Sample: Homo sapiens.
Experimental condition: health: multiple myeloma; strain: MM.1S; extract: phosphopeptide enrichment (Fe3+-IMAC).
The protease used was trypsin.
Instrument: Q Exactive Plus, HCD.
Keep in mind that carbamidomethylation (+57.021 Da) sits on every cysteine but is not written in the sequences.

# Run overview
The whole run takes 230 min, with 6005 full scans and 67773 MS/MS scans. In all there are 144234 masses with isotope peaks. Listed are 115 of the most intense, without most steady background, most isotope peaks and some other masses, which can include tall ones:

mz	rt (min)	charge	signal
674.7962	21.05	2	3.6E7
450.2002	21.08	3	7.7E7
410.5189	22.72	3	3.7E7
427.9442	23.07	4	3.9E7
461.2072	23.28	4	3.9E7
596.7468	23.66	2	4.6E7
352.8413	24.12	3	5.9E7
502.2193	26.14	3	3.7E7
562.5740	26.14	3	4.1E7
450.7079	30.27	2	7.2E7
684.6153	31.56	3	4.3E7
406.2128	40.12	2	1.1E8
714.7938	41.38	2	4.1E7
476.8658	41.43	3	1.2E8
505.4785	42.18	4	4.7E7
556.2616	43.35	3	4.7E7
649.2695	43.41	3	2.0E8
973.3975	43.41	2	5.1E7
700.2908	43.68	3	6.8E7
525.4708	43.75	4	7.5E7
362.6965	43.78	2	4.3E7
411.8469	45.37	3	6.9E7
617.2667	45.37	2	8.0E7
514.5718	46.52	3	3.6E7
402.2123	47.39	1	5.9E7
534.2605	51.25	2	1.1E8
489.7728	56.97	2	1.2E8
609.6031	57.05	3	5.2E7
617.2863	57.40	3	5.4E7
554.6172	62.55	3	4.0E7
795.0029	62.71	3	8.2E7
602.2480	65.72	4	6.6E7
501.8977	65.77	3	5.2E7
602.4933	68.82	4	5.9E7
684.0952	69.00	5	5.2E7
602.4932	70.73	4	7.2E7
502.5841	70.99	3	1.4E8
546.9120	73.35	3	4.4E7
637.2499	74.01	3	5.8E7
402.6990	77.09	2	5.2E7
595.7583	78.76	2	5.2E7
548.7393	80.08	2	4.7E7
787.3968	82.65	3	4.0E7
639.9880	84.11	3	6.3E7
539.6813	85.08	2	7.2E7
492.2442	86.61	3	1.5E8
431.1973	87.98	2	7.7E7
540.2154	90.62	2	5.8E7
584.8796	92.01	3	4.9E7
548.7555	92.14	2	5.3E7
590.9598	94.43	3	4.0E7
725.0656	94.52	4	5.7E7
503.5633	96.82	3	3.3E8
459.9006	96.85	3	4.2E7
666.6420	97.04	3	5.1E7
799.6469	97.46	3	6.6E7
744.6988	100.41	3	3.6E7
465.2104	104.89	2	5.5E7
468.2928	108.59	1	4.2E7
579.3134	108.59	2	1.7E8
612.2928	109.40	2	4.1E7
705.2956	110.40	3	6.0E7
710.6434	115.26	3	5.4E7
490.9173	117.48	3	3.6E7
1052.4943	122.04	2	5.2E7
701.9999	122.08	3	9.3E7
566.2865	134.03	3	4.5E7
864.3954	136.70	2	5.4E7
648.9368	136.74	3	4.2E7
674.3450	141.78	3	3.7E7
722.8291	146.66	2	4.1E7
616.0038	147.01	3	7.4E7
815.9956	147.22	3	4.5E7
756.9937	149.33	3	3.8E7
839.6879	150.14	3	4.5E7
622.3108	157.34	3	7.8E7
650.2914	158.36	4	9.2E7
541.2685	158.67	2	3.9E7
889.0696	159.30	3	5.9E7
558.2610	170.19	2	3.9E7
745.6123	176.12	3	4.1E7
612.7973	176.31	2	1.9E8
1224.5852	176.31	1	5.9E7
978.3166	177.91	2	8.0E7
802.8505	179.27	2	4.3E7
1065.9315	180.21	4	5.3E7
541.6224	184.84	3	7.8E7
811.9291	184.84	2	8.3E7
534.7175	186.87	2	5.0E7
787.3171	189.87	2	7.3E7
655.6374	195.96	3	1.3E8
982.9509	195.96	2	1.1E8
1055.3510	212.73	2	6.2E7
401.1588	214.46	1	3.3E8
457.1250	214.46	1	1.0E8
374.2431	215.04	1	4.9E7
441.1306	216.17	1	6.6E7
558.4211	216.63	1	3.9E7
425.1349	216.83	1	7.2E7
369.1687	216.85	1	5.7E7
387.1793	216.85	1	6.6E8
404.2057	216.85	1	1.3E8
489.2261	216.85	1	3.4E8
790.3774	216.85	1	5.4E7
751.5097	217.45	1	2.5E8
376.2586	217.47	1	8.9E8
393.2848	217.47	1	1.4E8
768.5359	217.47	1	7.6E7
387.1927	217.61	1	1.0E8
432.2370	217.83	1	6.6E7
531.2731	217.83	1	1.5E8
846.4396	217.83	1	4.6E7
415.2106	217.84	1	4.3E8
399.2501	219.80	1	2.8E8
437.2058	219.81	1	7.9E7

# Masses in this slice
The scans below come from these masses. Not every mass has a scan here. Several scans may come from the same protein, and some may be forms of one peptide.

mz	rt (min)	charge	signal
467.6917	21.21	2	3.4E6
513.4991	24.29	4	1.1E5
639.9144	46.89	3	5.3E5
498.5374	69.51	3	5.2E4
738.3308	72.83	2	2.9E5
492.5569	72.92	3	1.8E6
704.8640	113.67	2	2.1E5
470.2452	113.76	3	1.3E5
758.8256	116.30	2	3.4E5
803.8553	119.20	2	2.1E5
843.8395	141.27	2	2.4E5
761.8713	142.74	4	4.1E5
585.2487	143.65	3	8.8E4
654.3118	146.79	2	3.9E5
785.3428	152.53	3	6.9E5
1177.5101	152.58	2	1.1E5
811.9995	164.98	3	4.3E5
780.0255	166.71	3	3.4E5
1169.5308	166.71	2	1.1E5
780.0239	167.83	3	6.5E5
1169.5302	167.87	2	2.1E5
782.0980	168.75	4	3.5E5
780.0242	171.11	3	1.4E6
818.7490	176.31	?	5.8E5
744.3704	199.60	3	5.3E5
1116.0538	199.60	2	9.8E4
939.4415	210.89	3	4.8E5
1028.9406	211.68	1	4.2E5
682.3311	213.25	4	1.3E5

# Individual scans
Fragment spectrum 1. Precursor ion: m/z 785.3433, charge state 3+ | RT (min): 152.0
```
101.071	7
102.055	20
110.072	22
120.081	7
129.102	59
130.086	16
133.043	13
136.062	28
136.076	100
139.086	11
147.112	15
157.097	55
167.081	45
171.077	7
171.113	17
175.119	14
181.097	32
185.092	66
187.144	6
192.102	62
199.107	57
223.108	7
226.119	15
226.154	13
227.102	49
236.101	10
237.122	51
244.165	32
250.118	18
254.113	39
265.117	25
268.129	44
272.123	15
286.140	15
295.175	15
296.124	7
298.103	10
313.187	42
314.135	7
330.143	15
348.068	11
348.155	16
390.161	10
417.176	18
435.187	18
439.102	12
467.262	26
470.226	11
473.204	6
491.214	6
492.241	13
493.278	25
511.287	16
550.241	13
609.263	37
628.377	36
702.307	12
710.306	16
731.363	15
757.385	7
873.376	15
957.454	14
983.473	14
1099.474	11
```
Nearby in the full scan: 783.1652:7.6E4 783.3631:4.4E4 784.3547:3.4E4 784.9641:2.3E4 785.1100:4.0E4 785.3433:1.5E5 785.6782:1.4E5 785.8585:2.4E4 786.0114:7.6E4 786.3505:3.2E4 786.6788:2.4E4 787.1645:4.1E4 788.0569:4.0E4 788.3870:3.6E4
Likeliest peptide: YTPTSPSYSPSSPEYTPTS(ph)PK, probability 0.90
Peaks accounted for:
102.055 → immonium E
129.102 → y1-18
130.086 → y1-17
136.076 → immonium Y
147.112 → y1
157.097 → y3-98^2
226.154 → y2-18
237.122 → a2
244.165 → y2
254.113 → internal SPS-18
265.117 → b2
268.129 → internal PTS-18
272.123 → internal SPS
286.140 → internal PTS
296.124 → internal SPE-18
313.187 → y3-98
314.135 → internal SPE
330.143 → internal PSY-18
348.155 → internal PSY
435.187 → internal SPSY
470.226 → internal PTSPS
491.214 → internal PEYT
511.287 → y5-98
550.241 → b5
609.263 → y5
710.306 → y6
873.376 → y7
1099.474 → y9

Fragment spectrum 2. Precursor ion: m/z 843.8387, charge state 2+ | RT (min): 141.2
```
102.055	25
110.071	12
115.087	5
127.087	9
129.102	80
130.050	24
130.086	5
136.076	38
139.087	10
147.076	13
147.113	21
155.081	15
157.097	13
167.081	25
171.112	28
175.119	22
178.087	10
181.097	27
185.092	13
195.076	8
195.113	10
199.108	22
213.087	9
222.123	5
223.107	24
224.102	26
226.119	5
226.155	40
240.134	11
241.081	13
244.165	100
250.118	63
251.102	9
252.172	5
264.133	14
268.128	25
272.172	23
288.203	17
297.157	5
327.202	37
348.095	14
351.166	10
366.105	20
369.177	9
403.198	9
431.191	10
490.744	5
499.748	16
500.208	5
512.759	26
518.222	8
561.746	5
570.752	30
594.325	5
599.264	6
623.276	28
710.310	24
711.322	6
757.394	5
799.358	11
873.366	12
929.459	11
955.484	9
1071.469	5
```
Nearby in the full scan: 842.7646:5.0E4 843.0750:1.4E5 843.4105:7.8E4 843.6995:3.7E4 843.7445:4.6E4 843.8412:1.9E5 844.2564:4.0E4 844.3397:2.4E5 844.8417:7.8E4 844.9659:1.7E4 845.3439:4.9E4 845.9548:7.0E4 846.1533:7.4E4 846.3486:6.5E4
Likeliest peptide: YSPTS(ph)PTYSPTT(ph)PK, probability 0.80; or YSPT(ph)SPTYSPTT(ph)PK, probability 0.10; or YSPTS(ph)PTYSPT(ph)TPK, probability 0.05
These differ only in where the modification sits.
Peaks accounted for (top candidate):
129.102 → y1-18
130.086 → y1-17
136.076 → immonium Y
147.113 → y1
223.107 → a2
226.155 → y2-18
244.165 → y2
251.102 → b2
327.202 → y3-98
348.095 → internal PTS(ph)-18
366.105 → internal PTS(ph)
431.191 → b4-18
518.222 → b5-98
570.752 → y10-98^2
623.276 → y5
710.310 → y6
873.366 → y7
1071.469 → y9

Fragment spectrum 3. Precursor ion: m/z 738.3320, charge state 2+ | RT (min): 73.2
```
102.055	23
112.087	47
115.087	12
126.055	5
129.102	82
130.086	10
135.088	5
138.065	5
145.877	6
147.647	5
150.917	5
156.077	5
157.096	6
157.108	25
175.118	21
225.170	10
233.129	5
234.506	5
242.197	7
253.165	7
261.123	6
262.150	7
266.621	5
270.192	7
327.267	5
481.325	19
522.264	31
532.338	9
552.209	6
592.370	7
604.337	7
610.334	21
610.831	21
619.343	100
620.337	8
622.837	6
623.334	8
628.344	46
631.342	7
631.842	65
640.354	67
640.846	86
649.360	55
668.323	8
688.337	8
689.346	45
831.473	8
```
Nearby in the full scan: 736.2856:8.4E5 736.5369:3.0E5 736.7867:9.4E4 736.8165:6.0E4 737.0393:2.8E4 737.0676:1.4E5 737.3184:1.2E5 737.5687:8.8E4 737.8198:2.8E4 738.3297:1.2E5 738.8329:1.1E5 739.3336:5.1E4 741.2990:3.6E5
Likeliest peptide: RLPRS(ph)PS(ph)PYSR, probability 0.90
Peaks accounted for:
112.087 → immonium R-17
157.108 → y1-18
175.118 → y1
242.197 → a2
253.165 → b2-17
262.150 → y2
270.192 → b2
522.264 → y4
592.370 → b5-98
688.337 → y6-98
689.346 → precursor-98^2

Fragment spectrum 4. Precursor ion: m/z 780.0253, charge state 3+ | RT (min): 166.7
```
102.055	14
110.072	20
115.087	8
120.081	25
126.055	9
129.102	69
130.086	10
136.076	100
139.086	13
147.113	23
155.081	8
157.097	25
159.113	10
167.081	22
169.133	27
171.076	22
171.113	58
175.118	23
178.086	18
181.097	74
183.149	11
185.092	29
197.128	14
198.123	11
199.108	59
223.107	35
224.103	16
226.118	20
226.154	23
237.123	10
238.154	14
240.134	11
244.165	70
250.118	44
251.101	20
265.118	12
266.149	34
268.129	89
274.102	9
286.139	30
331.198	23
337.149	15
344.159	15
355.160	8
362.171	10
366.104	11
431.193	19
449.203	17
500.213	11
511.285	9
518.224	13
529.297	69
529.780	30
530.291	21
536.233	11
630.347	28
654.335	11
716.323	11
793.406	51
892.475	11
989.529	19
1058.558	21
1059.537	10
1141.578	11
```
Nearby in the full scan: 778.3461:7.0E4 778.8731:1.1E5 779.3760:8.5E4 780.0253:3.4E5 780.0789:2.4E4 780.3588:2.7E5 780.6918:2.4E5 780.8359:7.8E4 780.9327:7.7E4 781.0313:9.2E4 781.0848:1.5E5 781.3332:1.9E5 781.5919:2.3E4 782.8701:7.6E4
Likeliest peptide: YSPTSPTYSPTS(ph)PVYTPTSPK, probability 0.90; or YSPTSPTYS(ph)PTSPVYTPTSPK, probability 0.05
These differ only in where the modification sits.
Peaks accounted for (top candidate):
129.102 → y1-18
130.086 → y1-17
136.076 → immonium Y
147.113 → y1
157.097 → y3-18^2
223.107 → a2
226.154 → y2-18
244.165 → y2
251.101 → b2
268.129 → internal SPT-18
286.139 → internal SPT
331.198 → y3
344.159 → internal PTY-18
362.171 → internal PTY
366.104 → internal PTS(ph)
431.193 → b4-18
449.203 → b4
511.285 → y5-18
518.224 → b5-18
529.297 → y5
529.780 → y10-98^2
536.233 → b5
630.347 → y6
716.323 → b7-18
793.406 → y7
892.475 → y8
989.529 → y9
1058.558 → y10-98

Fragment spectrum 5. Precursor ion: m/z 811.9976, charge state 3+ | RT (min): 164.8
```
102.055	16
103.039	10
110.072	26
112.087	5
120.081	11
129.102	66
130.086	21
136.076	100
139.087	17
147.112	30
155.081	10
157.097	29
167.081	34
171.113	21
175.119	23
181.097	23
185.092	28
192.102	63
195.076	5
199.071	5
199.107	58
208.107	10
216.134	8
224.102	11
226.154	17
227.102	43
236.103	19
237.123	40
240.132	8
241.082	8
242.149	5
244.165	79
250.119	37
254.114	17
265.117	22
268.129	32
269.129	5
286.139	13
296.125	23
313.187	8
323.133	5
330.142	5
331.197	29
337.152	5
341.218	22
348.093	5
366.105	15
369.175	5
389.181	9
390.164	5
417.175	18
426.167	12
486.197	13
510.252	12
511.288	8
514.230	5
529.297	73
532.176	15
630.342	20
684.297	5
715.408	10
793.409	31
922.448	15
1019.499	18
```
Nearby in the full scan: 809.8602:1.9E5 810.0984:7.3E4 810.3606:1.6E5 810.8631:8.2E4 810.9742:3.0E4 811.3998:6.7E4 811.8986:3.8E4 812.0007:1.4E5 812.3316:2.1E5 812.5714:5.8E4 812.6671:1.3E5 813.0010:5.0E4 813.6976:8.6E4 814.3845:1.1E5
Likeliest peptide: YTPTSPSYS(ph)PSS(ph)PEYTPTSPK, probability 0.15; or YTPTS(ph)PSYS(ph)PSSPEYTPTSPK, probability 0.15; or YTPTS(ph)PSYSPSS(ph)PEYTPTSPK, probability 0.10; or YTPTSPSYS(ph)PS(ph)SPEYTPTSPK, probability 0.10
These differ only in where the modification sits.
Peaks accounted for (top candidate):
102.055 → immonium E
129.102 → y1-18
130.086 → y1-17
136.076 → immonium Y
147.112 → y1
157.097 → y3-18^2
226.154 → y2-18
237.123 → a2
244.165 → y2
265.117 → b2
268.129 → internal PTS-18
286.139 → internal PTS
313.187 → y3-18
331.197 → y3
390.164 → internal PEY
510.252 → y9^2
511.288 → y5-18
529.297 → y5
630.342 → y6
793.409 → y7
922.448 → y8
1019.499 → y9

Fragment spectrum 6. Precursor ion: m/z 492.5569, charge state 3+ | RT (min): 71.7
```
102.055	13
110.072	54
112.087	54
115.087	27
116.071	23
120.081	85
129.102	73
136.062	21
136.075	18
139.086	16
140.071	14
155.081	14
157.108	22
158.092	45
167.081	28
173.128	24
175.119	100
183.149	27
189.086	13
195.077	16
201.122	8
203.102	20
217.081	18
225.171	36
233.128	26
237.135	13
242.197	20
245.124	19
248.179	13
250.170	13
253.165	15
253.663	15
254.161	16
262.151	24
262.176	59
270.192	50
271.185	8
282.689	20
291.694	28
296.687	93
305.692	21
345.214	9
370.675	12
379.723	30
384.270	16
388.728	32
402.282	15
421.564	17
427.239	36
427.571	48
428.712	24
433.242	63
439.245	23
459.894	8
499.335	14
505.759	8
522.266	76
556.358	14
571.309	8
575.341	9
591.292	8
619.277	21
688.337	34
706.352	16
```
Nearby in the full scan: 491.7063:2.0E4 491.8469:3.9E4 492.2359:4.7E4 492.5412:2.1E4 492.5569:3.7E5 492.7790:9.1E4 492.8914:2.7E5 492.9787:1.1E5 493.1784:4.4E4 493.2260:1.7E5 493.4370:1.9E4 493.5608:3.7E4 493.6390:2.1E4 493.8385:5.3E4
Same neutral mass as scan 3, in a different charge state, but 2 min earlier. Recurring here: that scan's b2, y1, y2 and y4.
Likeliest peptide: RLPRS(ph)PS(ph)PYSR, probability 0.99
Peaks accounted for:
112.087 → immonium R-17
136.075 → immonium Y
157.108 → y1-18
158.092 → y1-17
175.119 → y1
242.197 → a2
245.124 → y2-17
253.165 → b2-17
253.663 → b4-17^2
262.151 → y2
262.176 → b4^2
270.192 → b2
296.687 → b5-98^2
345.214 → b6-98^2
428.712 → b7-98^2
459.894 → precursor-98^3
522.266 → y4
591.292 → y5-98
688.337 → y6-98

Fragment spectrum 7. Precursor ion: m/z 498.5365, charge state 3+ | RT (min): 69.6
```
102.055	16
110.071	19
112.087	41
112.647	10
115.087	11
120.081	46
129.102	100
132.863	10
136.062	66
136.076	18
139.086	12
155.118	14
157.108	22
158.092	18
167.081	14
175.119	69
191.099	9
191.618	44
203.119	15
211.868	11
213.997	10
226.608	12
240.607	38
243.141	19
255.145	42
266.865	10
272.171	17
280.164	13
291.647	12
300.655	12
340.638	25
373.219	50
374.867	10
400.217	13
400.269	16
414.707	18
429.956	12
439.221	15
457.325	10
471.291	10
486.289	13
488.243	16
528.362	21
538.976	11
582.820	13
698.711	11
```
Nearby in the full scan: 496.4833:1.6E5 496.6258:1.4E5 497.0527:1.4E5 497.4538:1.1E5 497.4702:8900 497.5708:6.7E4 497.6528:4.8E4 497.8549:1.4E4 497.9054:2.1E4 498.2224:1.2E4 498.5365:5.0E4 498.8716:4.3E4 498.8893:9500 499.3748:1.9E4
Likeliest peptide: RRS(ph)MS(ph)IDDTPR, probability 0.98
Peaks accounted for:
112.087 → immonium R-17
157.108 → b2^2
158.092 → y1-17
175.119 → y1
191.618 → b3-98^2
240.607 → b3^2
255.145 → y2-17
272.171 → y2
340.638 → b5-98^2
373.219 → y3
488.243 → y4

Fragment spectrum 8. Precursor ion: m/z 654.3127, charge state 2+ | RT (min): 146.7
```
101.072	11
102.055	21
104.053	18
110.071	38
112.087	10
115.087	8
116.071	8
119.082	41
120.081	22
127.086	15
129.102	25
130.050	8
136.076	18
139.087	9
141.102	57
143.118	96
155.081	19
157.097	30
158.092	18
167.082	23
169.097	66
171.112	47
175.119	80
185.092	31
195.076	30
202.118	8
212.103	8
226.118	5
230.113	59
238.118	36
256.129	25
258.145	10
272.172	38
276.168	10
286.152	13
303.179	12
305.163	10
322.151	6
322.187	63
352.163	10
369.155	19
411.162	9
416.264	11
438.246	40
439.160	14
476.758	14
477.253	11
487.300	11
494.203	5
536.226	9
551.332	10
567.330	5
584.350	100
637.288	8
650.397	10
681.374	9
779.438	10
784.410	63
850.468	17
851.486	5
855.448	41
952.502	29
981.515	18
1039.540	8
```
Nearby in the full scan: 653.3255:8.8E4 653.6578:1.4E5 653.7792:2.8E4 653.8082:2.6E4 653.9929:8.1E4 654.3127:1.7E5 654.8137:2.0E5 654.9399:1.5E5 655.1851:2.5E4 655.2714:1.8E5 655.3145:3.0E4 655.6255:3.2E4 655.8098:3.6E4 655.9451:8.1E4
Likeliest peptide: GLSPAMS(ph)PALQR, probability 0.99
Peaks accounted for:
101.072 → immonium Q
104.053 → immonium M
112.087 → immonium R-17
143.118 → a2
158.092 → y1-17
171.112 → b2
175.119 → y1
238.118 → internal SPA-18
256.129 → internal SPA
258.145 → b3
286.152 → y2-17
303.179 → y2
416.264 → y3
476.758 → y9-98^2
487.300 → y4
567.330 → y5-17
584.350 → y5
784.410 → y7-98
855.448 → y8-98
952.502 → y9-98
1039.540 → y10-98

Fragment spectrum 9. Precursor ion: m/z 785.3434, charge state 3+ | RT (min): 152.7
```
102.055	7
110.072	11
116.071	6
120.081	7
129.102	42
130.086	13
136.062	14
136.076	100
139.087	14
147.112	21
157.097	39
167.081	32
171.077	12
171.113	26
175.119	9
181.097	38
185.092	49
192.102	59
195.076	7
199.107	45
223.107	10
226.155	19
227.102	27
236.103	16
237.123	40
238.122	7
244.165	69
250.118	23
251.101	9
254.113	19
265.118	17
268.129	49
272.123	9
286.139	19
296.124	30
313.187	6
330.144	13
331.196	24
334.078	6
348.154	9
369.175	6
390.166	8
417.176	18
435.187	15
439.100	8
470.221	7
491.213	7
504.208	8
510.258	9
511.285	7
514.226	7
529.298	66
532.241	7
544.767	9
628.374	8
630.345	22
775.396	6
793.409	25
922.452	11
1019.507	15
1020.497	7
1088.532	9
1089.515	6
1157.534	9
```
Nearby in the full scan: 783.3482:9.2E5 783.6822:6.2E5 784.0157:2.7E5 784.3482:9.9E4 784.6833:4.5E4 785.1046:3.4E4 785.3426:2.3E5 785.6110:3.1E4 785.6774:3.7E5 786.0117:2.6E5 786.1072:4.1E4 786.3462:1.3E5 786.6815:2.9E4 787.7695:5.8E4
Same precursor as scan 1. A modification may sit on another residue here, which would move the fragments between the two sites. The peaks in common include that scan's b2, y1 and y2.
Likeliest peptide: YTPTSPSYSPSS(ph)PEYTPTSPK, probability 0.80; or YTPTS(ph)PSYSPSSPEYTPTSPK, probability 0.05; or YTPTSPSYSPS(ph)SPEYTPTSPK, probability 0.05
These differ only in where the modification sits.
Peaks accounted for (top candidate):
102.055 → immonium E
129.102 → y1-18
130.086 → y1-17
136.076 → immonium Y
147.112 → y1
157.097 → y3-18^2
167.081 → internal SP-18
171.113 → internal TP-28
181.097 → internal TP-18
185.092 → internal SP
199.107 → internal TP
223.107 → internal SY-28
226.155 → y2-18
227.102 → internal PE
237.123 → a2
244.165 → y2
251.101 → internal SY
254.113 → internal SPS-18
265.118 → b2
268.129 → internal PTS-18
272.123 → internal SPS
286.139 → internal PTS
313.187 → y3-18
330.144 → internal PSY-18
331.196 → y3
348.154 → internal PSY
390.166 → internal PEY
435.187 → internal SPSY
470.221 → internal PTSPS
491.213 → internal PEYT
510.258 → y9^2
511.285 → y5-18
529.298 → y5
532.241 → b5-18
544.767 → y10-98^2
630.345 → y6
775.396 → y7-18
793.409 → y7
922.452 → y8
1019.507 → y9
1088.532 → y10-98

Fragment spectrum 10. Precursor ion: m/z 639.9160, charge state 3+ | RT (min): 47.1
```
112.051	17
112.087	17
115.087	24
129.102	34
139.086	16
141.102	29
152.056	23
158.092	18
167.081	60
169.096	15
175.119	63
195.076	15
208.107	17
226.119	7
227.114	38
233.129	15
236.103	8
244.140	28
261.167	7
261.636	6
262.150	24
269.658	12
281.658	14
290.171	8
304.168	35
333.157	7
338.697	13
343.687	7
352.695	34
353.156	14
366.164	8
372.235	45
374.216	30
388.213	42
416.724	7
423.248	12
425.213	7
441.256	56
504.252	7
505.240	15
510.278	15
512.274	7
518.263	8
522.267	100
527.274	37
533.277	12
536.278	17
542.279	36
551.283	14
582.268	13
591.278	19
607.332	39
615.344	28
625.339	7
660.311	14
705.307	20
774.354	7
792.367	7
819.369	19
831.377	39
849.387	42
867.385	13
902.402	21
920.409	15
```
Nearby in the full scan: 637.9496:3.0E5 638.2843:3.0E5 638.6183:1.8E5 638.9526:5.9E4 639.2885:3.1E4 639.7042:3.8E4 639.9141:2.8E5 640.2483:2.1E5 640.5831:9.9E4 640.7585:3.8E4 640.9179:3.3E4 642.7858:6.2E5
Likeliest peptide: SRKS(ph)PS(ph)PAGGGSS(ph)PYSR, probability 0.85; or SRKS(ph)PS(ph)PAGGGS(ph)SPYSR, probability 0.10
These differ only in where the modification sits.
Peaks accounted for (top candidate):
112.087 → immonium R-17
158.092 → y1-17
175.119 → y1
226.119 → internal PAG
227.114 → b2-17
244.140 → b2
261.636 → y4^2
262.150 → y2
269.658 → b5-98^2
353.156 → b6-98^2
372.235 → b3
425.213 → y3
441.256 → b4-98
504.252 → y4-18
505.240 → y4-17
522.267 → y4
705.307 → b6-98
792.367 → y8-98
849.387 → y9-98

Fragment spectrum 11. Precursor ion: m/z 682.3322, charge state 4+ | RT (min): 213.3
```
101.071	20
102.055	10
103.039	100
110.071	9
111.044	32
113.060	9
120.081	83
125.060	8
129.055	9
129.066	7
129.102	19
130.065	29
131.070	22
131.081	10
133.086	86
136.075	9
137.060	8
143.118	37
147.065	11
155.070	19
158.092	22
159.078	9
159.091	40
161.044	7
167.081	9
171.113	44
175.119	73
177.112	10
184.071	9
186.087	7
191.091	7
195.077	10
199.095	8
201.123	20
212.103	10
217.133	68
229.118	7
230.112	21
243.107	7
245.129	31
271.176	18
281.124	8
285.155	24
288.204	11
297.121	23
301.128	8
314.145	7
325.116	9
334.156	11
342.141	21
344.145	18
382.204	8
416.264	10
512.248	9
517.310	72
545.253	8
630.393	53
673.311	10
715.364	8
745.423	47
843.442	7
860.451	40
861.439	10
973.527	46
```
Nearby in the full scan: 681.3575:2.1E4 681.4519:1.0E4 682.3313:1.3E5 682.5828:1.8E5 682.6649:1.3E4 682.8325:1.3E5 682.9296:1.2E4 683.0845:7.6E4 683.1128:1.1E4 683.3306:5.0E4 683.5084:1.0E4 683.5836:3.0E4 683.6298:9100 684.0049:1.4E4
Likeliest peptide: VANPFWNQLS(ph)ASNPFLDDITQLR, probability 0.50; or VANPFWNQLSAS(ph)NPFLDDITQLR, probability 0.50
These differ only in where the modification sits.
Peaks accounted for (top candidate):
101.071 → immonium Q
120.081 → immonium F
131.081 → internal AS-28
143.118 → a2
158.092 → y1-17
159.078 → internal AS
159.091 → immonium W
171.113 → b2
175.119 → y1
186.087 → internal AN
201.123 → internal LD-28
212.103 → internal NP
217.133 → internal PF-28
229.118 → internal LD
230.112 → internal TQ
243.107 → internal NQ
245.129 → internal PF
271.176 → y2-17
285.155 → b3
288.204 → y2
301.128 → internal WN
334.156 → internal FW
344.145 → internal LDD
382.204 → b4
416.264 → y3
512.248 → b5-17
517.310 → y4
545.253 → internal NPFW
630.393 → y5
673.311 → internal PFWNQ
715.364 → b6
745.423 → y6
860.451 → y7
973.527 → y8

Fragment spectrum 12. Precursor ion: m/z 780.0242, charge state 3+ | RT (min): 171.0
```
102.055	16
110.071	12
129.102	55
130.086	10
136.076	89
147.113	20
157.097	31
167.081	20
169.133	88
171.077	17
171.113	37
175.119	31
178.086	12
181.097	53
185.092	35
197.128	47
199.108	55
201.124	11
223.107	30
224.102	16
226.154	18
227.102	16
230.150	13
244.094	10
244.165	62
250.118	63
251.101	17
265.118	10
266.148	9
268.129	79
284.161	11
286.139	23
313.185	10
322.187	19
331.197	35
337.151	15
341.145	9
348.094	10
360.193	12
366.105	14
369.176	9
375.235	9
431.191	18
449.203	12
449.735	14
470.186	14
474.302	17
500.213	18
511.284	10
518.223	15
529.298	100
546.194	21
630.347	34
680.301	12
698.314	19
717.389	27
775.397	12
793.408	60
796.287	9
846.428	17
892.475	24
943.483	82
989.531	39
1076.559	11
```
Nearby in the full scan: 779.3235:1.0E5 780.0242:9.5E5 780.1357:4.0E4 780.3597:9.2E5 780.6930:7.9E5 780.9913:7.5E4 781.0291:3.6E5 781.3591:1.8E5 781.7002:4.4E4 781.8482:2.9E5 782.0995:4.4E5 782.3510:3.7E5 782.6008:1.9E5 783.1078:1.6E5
Likeliest peptide: YSPTS(ph)PTYSPTSPVYTPTSPK, probability 0.45; or YSPTSPTYS(ph)PTSPVYTPTSPK, probability 0.35; or YSPTSPTYSPT(ph)SPVYTPTSPK, probability 0.05
These differ only in where the modification sits.
Peaks accounted for (top candidate):
129.102 → y1-18
130.086 → y1-17
136.076 → immonium Y
147.113 → y1
157.097 → y3-18^2
223.107 → a2
226.154 → y2-18
244.165 → y2
251.101 → b2
266.148 → internal SPV-18
268.129 → internal SPT-18
284.161 → internal SPV
286.139 → internal SPT
313.185 → y3-18
331.197 → y3
348.094 → internal PTS(ph)-18
360.193 → internal PVY
366.105 → internal PTS(ph)
431.191 → b4-18
449.203 → b4
511.284 → y5-18
518.223 → b5-98
529.298 → y5
630.347 → y6
775.397 → y7-18
793.408 → y7
796.287 → b7-18
892.475 → y8
989.531 → y9
1076.559 → y10

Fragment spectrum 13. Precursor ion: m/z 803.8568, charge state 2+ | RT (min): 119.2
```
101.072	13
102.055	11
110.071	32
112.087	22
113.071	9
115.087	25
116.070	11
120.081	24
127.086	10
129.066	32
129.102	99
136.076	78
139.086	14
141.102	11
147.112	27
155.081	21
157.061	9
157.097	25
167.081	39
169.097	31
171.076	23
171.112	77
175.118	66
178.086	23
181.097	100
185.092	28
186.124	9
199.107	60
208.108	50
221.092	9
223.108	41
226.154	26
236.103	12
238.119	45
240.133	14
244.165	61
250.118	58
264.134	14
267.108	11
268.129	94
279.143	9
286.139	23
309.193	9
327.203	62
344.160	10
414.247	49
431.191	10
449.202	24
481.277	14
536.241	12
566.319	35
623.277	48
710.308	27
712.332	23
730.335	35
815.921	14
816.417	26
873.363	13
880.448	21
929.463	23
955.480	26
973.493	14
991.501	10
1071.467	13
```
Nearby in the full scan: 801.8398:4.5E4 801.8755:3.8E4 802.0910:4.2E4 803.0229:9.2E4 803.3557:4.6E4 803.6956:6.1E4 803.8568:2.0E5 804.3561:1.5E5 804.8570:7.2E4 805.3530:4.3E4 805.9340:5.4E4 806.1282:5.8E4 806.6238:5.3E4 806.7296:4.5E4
Likeliest peptide: YSPTSPTYSPTT(ph)PK, probability 0.95
Peaks accounted for:
129.102 → y1-18
136.076 → immonium Y
147.112 → y1
223.108 → a2
226.154 → y2-18
244.165 → y2
268.129 → internal SPT-18
286.139 → internal SPT
327.203 → y3-98
431.191 → b4-18
449.202 → b4
536.241 → b5
623.277 → y5
710.308 → y6
873.363 → y7
973.493 → y9-98
1071.467 → y9

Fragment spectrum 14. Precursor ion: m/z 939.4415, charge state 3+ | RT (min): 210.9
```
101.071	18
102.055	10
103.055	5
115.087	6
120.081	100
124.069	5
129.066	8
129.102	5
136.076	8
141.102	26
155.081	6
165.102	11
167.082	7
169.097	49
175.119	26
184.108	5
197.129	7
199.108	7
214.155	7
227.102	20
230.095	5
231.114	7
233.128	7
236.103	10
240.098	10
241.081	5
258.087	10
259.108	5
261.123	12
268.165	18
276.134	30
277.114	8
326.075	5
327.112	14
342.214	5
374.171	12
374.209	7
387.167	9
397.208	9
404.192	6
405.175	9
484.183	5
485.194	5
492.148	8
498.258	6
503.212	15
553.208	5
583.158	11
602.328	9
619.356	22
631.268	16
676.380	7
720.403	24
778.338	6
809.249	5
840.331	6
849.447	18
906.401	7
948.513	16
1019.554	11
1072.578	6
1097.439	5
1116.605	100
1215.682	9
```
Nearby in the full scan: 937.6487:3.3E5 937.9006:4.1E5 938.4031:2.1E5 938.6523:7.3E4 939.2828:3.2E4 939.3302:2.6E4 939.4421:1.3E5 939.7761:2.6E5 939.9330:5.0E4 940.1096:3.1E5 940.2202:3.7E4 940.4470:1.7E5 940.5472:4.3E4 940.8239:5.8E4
Likeliest peptide: ASS(ph)PCPEFEQFQIVPAVETPYLAR, probability 0.70; or AS(ph)SPCPEFEQFQIVPAVETPYLAR, probability 0.20
These differ only in where the modification sits.
Peaks accounted for (top candidate):
101.071 → immonium Q
102.055 → immonium E
120.081 → immonium F
136.076 → immonium Y
141.102 → internal PA-28
169.097 → internal PA
175.119 → y1
197.129 → internal VP
199.108 → internal TP
227.102 → internal PE
233.128 → internal PY-28
261.123 → internal PY
268.165 → internal VPA
276.134 → internal QF
326.075 → b3
342.214 → y3-17
374.171 → internal PEF
374.209 → internal PYL
387.167 → internal FEQ-18
397.208 → internal PAVE
404.192 → internal QFQ
405.175 → internal FEQ
484.183 → internal PCPE
498.258 → internal PAVET
503.212 → internal PEFE
583.158 → b5
602.328 → y5-17
619.356 → y5
631.268 → internal PEFEQ
720.403 → y6
778.338 → internal PEFEQF
809.249 → b7
849.447 → y7
948.513 → y8
1019.554 → y9
1116.605 → y10
1215.682 → y11

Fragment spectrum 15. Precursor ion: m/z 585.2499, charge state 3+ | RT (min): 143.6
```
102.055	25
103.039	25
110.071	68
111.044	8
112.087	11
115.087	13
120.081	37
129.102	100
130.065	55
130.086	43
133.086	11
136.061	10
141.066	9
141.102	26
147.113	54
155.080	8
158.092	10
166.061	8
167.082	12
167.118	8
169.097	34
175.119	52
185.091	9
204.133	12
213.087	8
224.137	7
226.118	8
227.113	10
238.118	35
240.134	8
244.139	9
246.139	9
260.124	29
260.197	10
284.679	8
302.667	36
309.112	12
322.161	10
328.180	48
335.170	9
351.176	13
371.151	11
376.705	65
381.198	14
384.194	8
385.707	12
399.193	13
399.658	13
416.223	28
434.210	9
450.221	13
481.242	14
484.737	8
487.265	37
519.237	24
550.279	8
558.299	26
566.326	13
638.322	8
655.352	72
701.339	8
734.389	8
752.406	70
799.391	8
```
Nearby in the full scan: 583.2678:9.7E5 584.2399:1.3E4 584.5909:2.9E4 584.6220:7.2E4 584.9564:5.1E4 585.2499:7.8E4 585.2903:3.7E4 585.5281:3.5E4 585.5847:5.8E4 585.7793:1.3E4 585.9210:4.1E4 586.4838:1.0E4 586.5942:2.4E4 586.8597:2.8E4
Likeliest peptide: unknown

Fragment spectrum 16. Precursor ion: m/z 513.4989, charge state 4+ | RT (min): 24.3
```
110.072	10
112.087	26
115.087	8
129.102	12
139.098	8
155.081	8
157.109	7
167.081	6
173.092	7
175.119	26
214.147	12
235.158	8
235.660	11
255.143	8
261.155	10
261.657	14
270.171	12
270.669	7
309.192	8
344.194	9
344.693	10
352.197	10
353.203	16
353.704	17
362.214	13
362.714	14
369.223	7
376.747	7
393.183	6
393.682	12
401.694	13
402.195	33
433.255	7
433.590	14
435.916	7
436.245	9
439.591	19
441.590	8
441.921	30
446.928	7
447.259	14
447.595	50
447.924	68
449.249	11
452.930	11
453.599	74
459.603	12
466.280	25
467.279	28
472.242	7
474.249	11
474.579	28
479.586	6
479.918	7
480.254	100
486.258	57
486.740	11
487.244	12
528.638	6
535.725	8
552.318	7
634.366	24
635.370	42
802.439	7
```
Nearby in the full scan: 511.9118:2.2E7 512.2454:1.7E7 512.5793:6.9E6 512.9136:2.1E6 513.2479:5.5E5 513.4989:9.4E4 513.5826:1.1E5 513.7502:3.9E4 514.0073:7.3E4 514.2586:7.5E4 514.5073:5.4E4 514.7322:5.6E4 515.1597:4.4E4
Likeliest peptide: unidentified

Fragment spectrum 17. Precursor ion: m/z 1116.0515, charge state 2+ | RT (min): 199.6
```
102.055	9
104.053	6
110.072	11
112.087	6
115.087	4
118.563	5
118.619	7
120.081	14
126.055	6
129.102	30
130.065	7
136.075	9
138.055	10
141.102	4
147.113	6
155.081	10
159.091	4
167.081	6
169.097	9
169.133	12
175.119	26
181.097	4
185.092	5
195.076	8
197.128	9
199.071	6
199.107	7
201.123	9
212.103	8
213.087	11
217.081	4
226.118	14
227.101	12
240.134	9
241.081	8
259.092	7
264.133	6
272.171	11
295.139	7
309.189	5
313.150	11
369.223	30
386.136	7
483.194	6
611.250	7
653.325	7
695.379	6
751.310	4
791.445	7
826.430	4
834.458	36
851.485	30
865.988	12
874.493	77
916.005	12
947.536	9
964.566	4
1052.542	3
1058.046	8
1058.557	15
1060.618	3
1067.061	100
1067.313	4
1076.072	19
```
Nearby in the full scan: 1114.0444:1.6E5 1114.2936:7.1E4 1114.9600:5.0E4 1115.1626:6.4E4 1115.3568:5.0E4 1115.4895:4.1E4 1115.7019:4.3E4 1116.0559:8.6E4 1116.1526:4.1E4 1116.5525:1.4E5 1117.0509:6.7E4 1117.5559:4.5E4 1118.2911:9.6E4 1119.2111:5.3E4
Likeliest peptide: (ac)-MET(ph)PGASASSLLLPAASRPPR, probability 0.85
Peaks accounted for:
102.055 → immonium E
104.053 → immonium M
112.087 → immonium R-17
141.102 → internal PA-28
155.081 → internal PG
169.097 → internal PA
175.119 → y1
201.123 → internal SL
226.118 → internal PGA
240.134 → internal PAA
272.171 → y2
313.150 → internal PGAS
369.223 → y3
386.136 → b3-98
483.194 → b4-98
611.250 → b6-98
834.458 → y8-17
851.485 → y8
865.988 → y18-17^2
874.493 → y18^2
916.005 → y19-98^2
947.536 → y9-17
964.566 → y9
1060.618 → y10-17
1067.061 → precursor-98^2

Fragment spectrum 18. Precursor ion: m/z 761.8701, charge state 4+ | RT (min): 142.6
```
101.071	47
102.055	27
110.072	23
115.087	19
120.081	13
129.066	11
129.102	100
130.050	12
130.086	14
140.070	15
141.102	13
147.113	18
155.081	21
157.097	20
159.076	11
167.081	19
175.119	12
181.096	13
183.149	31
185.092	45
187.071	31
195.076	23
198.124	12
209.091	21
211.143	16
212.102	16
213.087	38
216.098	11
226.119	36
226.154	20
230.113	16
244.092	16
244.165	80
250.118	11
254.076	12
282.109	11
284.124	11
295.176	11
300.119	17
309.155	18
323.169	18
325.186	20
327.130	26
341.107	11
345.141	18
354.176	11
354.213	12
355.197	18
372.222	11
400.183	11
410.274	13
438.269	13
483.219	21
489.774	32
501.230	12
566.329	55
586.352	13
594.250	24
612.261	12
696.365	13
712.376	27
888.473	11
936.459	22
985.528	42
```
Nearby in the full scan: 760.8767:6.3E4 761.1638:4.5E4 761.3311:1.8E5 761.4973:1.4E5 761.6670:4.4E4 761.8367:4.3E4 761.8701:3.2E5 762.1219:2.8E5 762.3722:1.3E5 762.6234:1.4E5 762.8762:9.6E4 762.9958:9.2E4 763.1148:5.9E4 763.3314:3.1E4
Likeliest peptide: QTDPST(ph)PQQESSKPLGGIQPSSQTIQPK, probability 0.60; or QTDPS(ph)TPQQESSKPLGGIQPSSQTIQPK, probability 0.20; or QTDPSTPQQES(ph)SKPLGGIQPSSQTIQPK, probability 0.05; or QTDPSTPQQESS(ph)KPLGGIQPSSQTIQPK, probability 0.05
These differ only in where the modification sits.
Peaks accounted for (top candidate):
101.071 → a1
102.055 → immonium E
129.102 → y1-18
130.086 → y1-17
147.113 → y1
212.102 → b2-18
213.087 → b2-17
226.154 → y2-18
230.113 → b2
244.165 → y2
282.109 → internal DPS-18
300.119 → internal DPS
325.186 → internal PLGG
327.130 → b3-18
345.141 → b3
354.176 → internal PQQ
354.213 → y3-18
355.197 → y3-17
372.222 → y3
400.183 → internal QPSS
438.269 → internal PLGGI
483.219 → internal PQQE
501.230 → internal PSSQT
566.329 → internal PLGGIQ
586.352 → y5
612.261 → b6-98
888.473 → y8
985.528 → y9

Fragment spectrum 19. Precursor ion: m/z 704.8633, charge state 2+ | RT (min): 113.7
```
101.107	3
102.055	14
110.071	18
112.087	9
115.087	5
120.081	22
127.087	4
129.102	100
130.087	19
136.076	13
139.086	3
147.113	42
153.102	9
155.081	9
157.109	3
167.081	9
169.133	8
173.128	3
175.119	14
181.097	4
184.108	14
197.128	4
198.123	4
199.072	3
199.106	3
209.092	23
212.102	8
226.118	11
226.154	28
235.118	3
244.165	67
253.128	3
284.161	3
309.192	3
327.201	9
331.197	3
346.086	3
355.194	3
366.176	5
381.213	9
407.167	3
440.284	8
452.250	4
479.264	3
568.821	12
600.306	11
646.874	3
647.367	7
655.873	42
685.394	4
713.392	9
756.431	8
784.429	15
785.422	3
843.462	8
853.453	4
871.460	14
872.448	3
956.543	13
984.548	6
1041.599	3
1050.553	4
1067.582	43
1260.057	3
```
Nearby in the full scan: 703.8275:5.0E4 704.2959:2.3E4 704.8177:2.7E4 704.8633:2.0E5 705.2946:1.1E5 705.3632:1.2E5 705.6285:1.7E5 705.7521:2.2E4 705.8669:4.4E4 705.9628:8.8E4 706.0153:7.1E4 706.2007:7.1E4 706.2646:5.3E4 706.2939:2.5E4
Likeliest peptide: RVTENLASLT(ph)PK, probability 0.99
Peaks accounted for:
101.107 → immonium K
102.055 → immonium E
112.087 → immonium R-17
129.102 → y1-18
130.087 → y1-17
147.113 → y1
226.154 → y2-18
244.165 → y2
327.201 → y3-98
407.167 → y3-18
440.284 → y4-98
600.306 → b5
655.873 → precursor-98^2
685.394 → a6
713.392 → b6
756.431 → a7
784.429 → b7
843.462 → a8
853.453 → b8-18
871.460 → b8
984.548 → b9
1067.582 → b10-98

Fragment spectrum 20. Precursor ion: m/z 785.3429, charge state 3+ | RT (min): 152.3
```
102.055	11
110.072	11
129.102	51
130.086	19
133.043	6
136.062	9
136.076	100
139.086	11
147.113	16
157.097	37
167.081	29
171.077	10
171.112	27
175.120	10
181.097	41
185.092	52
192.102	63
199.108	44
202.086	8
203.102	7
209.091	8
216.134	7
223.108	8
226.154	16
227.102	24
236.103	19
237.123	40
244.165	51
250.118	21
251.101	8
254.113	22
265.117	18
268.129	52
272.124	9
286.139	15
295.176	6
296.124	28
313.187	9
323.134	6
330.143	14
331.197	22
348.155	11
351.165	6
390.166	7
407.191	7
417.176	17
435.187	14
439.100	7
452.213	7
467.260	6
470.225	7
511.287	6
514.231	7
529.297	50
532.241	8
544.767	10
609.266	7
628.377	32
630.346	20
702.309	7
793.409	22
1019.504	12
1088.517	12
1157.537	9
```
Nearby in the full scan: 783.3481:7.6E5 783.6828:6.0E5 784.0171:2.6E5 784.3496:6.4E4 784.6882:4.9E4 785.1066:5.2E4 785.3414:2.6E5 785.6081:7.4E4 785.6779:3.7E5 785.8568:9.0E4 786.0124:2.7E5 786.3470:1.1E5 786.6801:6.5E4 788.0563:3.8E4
Same precursor as scan 1 and at about the same time. A modification may sit on another residue here, which would move the fragments between the two sites. Recurring here: that scan's b2, y1 and y2.
Likeliest peptide: YTPTSPSYSPSS(ph)PEYTPTSPK, probability 0.80
Peaks accounted for:
102.055 → immonium E
129.102 → y1-18
130.086 → y1-17
136.076 → immonium Y
147.113 → y1
157.097 → y3-18^2
226.154 → y2-18
237.123 → a2
244.165 → y2
254.113 → internal SPS-18
265.117 → b2
268.129 → internal PTS-18
272.124 → internal SPS
286.139 → internal PTS
313.187 → y3-18
330.143 → internal PSY-18
331.197 → y3
348.155 → internal PSY
390.166 → internal PEY
435.187 → internal SPSY
470.225 → internal PTSPS
511.287 → y5-18
529.297 → y5
532.241 → b5-18
544.767 → y10-98^2
630.346 → y6
793.409 → y7
1019.504 → y9
1088.517 → y10-98

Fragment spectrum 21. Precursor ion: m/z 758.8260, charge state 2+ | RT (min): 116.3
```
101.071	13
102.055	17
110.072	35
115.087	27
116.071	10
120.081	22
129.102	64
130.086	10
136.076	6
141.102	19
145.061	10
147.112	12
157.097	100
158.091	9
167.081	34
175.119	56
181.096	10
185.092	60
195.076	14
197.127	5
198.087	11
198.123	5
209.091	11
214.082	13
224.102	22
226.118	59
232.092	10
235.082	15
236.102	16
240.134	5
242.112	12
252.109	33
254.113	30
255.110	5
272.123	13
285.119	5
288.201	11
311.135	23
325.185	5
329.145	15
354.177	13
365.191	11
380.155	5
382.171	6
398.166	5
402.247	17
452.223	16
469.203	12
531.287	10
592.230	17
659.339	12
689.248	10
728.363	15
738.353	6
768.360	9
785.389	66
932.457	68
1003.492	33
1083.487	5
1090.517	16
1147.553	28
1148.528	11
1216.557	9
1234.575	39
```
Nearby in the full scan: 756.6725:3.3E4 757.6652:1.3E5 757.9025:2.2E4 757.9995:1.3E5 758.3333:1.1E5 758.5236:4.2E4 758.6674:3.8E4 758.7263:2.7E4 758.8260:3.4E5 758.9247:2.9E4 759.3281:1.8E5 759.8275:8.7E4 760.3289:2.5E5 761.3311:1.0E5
Likeliest peptide: SPSGSAFGS(ph)QENLR, probability 0.99
Peaks accounted for:
101.071 → immonium Q
102.055 → immonium E
120.081 → immonium F
145.061 → internal SG
157.097 → a2
158.091 → y1-17
167.081 → b2-18
175.119 → y1
185.092 → b2
214.082 → internal SGS-18
224.102 → internal PSG-18
232.092 → internal SGS
242.112 → internal PSG
254.113 → b3-18
272.123 → b3
288.201 → y2
311.135 → b4-18
329.145 → b4
398.166 → b5-18
402.247 → y3
469.203 → b6-18
531.287 → y4
659.339 → y5
728.363 → y6-98
785.389 → y7-98
932.457 → y8-98
1003.492 → y9-98
1090.517 → y10-98
1147.553 → y11-98
1234.575 → y12-98

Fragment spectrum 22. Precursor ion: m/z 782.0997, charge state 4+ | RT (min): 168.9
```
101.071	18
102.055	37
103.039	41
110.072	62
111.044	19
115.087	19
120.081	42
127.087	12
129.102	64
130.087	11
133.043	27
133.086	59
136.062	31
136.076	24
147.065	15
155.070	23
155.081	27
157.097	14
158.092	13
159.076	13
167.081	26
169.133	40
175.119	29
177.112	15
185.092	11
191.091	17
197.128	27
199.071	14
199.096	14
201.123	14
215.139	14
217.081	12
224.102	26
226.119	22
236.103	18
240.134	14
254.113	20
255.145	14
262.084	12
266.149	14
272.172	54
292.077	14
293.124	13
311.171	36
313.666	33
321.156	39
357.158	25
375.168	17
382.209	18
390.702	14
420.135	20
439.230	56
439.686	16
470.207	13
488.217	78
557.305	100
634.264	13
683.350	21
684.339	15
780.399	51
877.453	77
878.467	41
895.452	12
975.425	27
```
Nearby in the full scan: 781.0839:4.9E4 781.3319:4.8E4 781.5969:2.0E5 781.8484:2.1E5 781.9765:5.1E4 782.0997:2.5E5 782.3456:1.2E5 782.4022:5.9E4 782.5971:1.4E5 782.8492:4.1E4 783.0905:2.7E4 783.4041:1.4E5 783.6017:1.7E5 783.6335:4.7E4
Likeliest peptide: LTCMQSCSAPVNAGPSSLASEPPGS(ph)PSTPR isolated at M+2, probability 0.85
Peaks accounted for:
101.071 → immonium Q
102.055 → immonium E
133.043 → immonium C(cam)
158.092 → y1-17
175.119 → y1
197.128 → b2-18
215.139 → b2
226.119 → internal AGP
255.145 → y2-17
272.172 → y2
311.171 → internal PVN
313.666 → y6-98^2
357.158 → b3-18
375.168 → b3
382.209 → internal APVN
390.702 → y8-98^2
420.135 → internal CMQ
439.230 → y9-98^2
439.686 → y8^2
488.217 → y9^2
557.305 → y5
634.264 → b5
683.350 → y7-98
780.399 → y8-98
877.453 → y9-98
975.425 → y9

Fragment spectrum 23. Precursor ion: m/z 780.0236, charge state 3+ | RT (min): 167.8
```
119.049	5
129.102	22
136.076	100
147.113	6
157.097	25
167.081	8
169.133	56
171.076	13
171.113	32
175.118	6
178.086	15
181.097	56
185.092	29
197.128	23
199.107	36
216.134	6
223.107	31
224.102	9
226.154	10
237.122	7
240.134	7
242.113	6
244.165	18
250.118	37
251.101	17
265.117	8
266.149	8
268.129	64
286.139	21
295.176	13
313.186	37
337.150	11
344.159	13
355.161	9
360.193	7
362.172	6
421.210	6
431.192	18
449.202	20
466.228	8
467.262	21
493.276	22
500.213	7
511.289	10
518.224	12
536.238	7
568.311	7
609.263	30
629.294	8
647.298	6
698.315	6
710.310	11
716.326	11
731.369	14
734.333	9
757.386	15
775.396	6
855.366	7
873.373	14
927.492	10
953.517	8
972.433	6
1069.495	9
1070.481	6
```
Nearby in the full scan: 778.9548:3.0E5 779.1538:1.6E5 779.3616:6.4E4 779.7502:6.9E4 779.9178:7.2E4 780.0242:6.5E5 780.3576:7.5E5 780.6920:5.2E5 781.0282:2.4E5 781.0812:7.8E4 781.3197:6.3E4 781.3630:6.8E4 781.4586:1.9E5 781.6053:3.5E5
The same precursor as scan 4. A modification may sit on another residue here, which would move the fragments between the two sites. The peaks in common include that scan's b2, b4, b5, y1 and y2.
Likeliest peptide: YSPTSPTYSPTSPVYTPTS(ph)PK, probability 0.98
Peaks accounted for:
129.102 → y1-18
136.076 → immonium Y
147.113 → y1
157.097 → y3-98^2
223.107 → a2
226.154 → y2-18
244.165 → y2
251.101 → b2
268.129 → internal SPT-18
286.139 → internal SPT
313.186 → y3-98
344.159 → internal PTY-18
360.193 → internal PVY
362.172 → internal PTY
421.210 → a4
431.192 → b4-18
449.202 → b4
511.289 → y5-98
518.224 → b5-18
536.238 → b5
609.263 → y5
629.294 → y11^2
647.298 → internal PTSPTY
710.310 → y6
716.326 → b7-18
734.333 → b7
775.396 → y7-98
855.366 → y7-18
873.373 → y7
972.433 → y8
1069.495 → y9

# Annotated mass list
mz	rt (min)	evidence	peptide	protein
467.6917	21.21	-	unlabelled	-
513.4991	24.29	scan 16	unlabelled	-
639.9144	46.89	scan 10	SRKS(ph)PS(ph)PAGGGSS(ph)PYSR (site uncertain)	CDK13
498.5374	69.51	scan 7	RRS(ph)MS(ph)IDDTPR	DOCK7
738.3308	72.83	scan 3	RLPRS(ph)PS(ph)PYSR	CDK13
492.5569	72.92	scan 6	RLPRS(ph)PS(ph)PYSR	CDK13
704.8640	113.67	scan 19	RVTENLASLT(ph)PK	ESS2
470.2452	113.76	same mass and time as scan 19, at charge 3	RVTENLASLT(ph)PK	ESS2
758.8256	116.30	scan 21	SPSGSAFGS(ph)QENLR	DOCK7
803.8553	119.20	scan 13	YSPTSPTYSPTT(ph)PK	POLR2A
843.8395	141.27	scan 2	YSPTS(ph)PTYSPTT(ph)PK (site uncertain)	POLR2A
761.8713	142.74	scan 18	QTDPST(ph)PQQESSKPLGGIQPSSQTIQPK (site uncertain)	CDK13
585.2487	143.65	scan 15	unlabelled	-
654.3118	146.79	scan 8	GLSPAMS(ph)PALQR	ESS2
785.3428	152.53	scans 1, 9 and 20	YTPTSPSYSPSSPEYTPTS(ph)PK	POLR2A
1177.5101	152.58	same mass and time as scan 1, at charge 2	YTPTSPSYSPSSPEYTPTS(ph)PK	POLR2A
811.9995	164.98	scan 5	YTPTSPSYS(ph)PSS(ph)PEYTPTSPK (only a guess)	POLR2A, if the peptide is right
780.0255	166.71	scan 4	YSPTSPTYSPTS(ph)PVYTPTSPK (site uncertain)	POLR2A
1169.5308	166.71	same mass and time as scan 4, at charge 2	YSPTSPTYSPTS(ph)PVYTPTSPK (site uncertain)	POLR2A
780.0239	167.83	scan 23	YSPTSPTYSPTSPVYTPTS(ph)PK	POLR2A
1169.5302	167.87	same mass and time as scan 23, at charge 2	YSPTSPTYSPTSPVYTPTS(ph)PK	POLR2A
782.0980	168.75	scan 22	LTCMQSCSAPVNAGPSSLASEPPGS(ph)PSTPR isolated at M+2	TONSL
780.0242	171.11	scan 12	YSPTS(ph)PTYSPTSPVYTPTSPK (site uncertain)	POLR2A
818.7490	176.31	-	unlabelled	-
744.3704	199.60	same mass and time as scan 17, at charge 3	(ac)-MET(ph)PGASASSLLLPAASRPPR	ESS2
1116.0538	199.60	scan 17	(ac)-MET(ph)PGASASSLLLPAASRPPR	ESS2
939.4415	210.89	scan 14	ASS(ph)PCPEFEQFQIVPAVETPYLAR (site uncertain)	KIF1B
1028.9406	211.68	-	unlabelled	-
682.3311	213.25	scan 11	VANPFWNQLS(ph)ASNPFLDDITQLR (site uncertain)	MACC1

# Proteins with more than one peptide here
- Scans 1, 2, 4, 9, 12, 13 and 23: 3 peptides of DNA-directed RNA polymerase II subunit RPB1 (POLR2A, P24928). These scans cover residues 1839-1859 and 1874-1908 of its 1970 residues. Scans 5 and 20 may belong here too.
- Scans 3, 6, 10 and 18: 3 peptides of Cyclin-dependent kinase 13 (CDK13, Q14004). These scans cover residues 337-364 and 1142-1169 of its 1512 residues.
- Scans 7 and 21: 2 peptides of Dedicator of cytokinesis protein 7 (DOCK7, Q96N67). These scans cover residues 178-188 and 1430-1443 of its 2140 residues.
- Scans 8, 17 and 19: 3 peptides of Splicing factor ESS-2 homolog (ESS2, Q96DF8). These scans cover residues 1-21 and 377-400 of its 476 residues.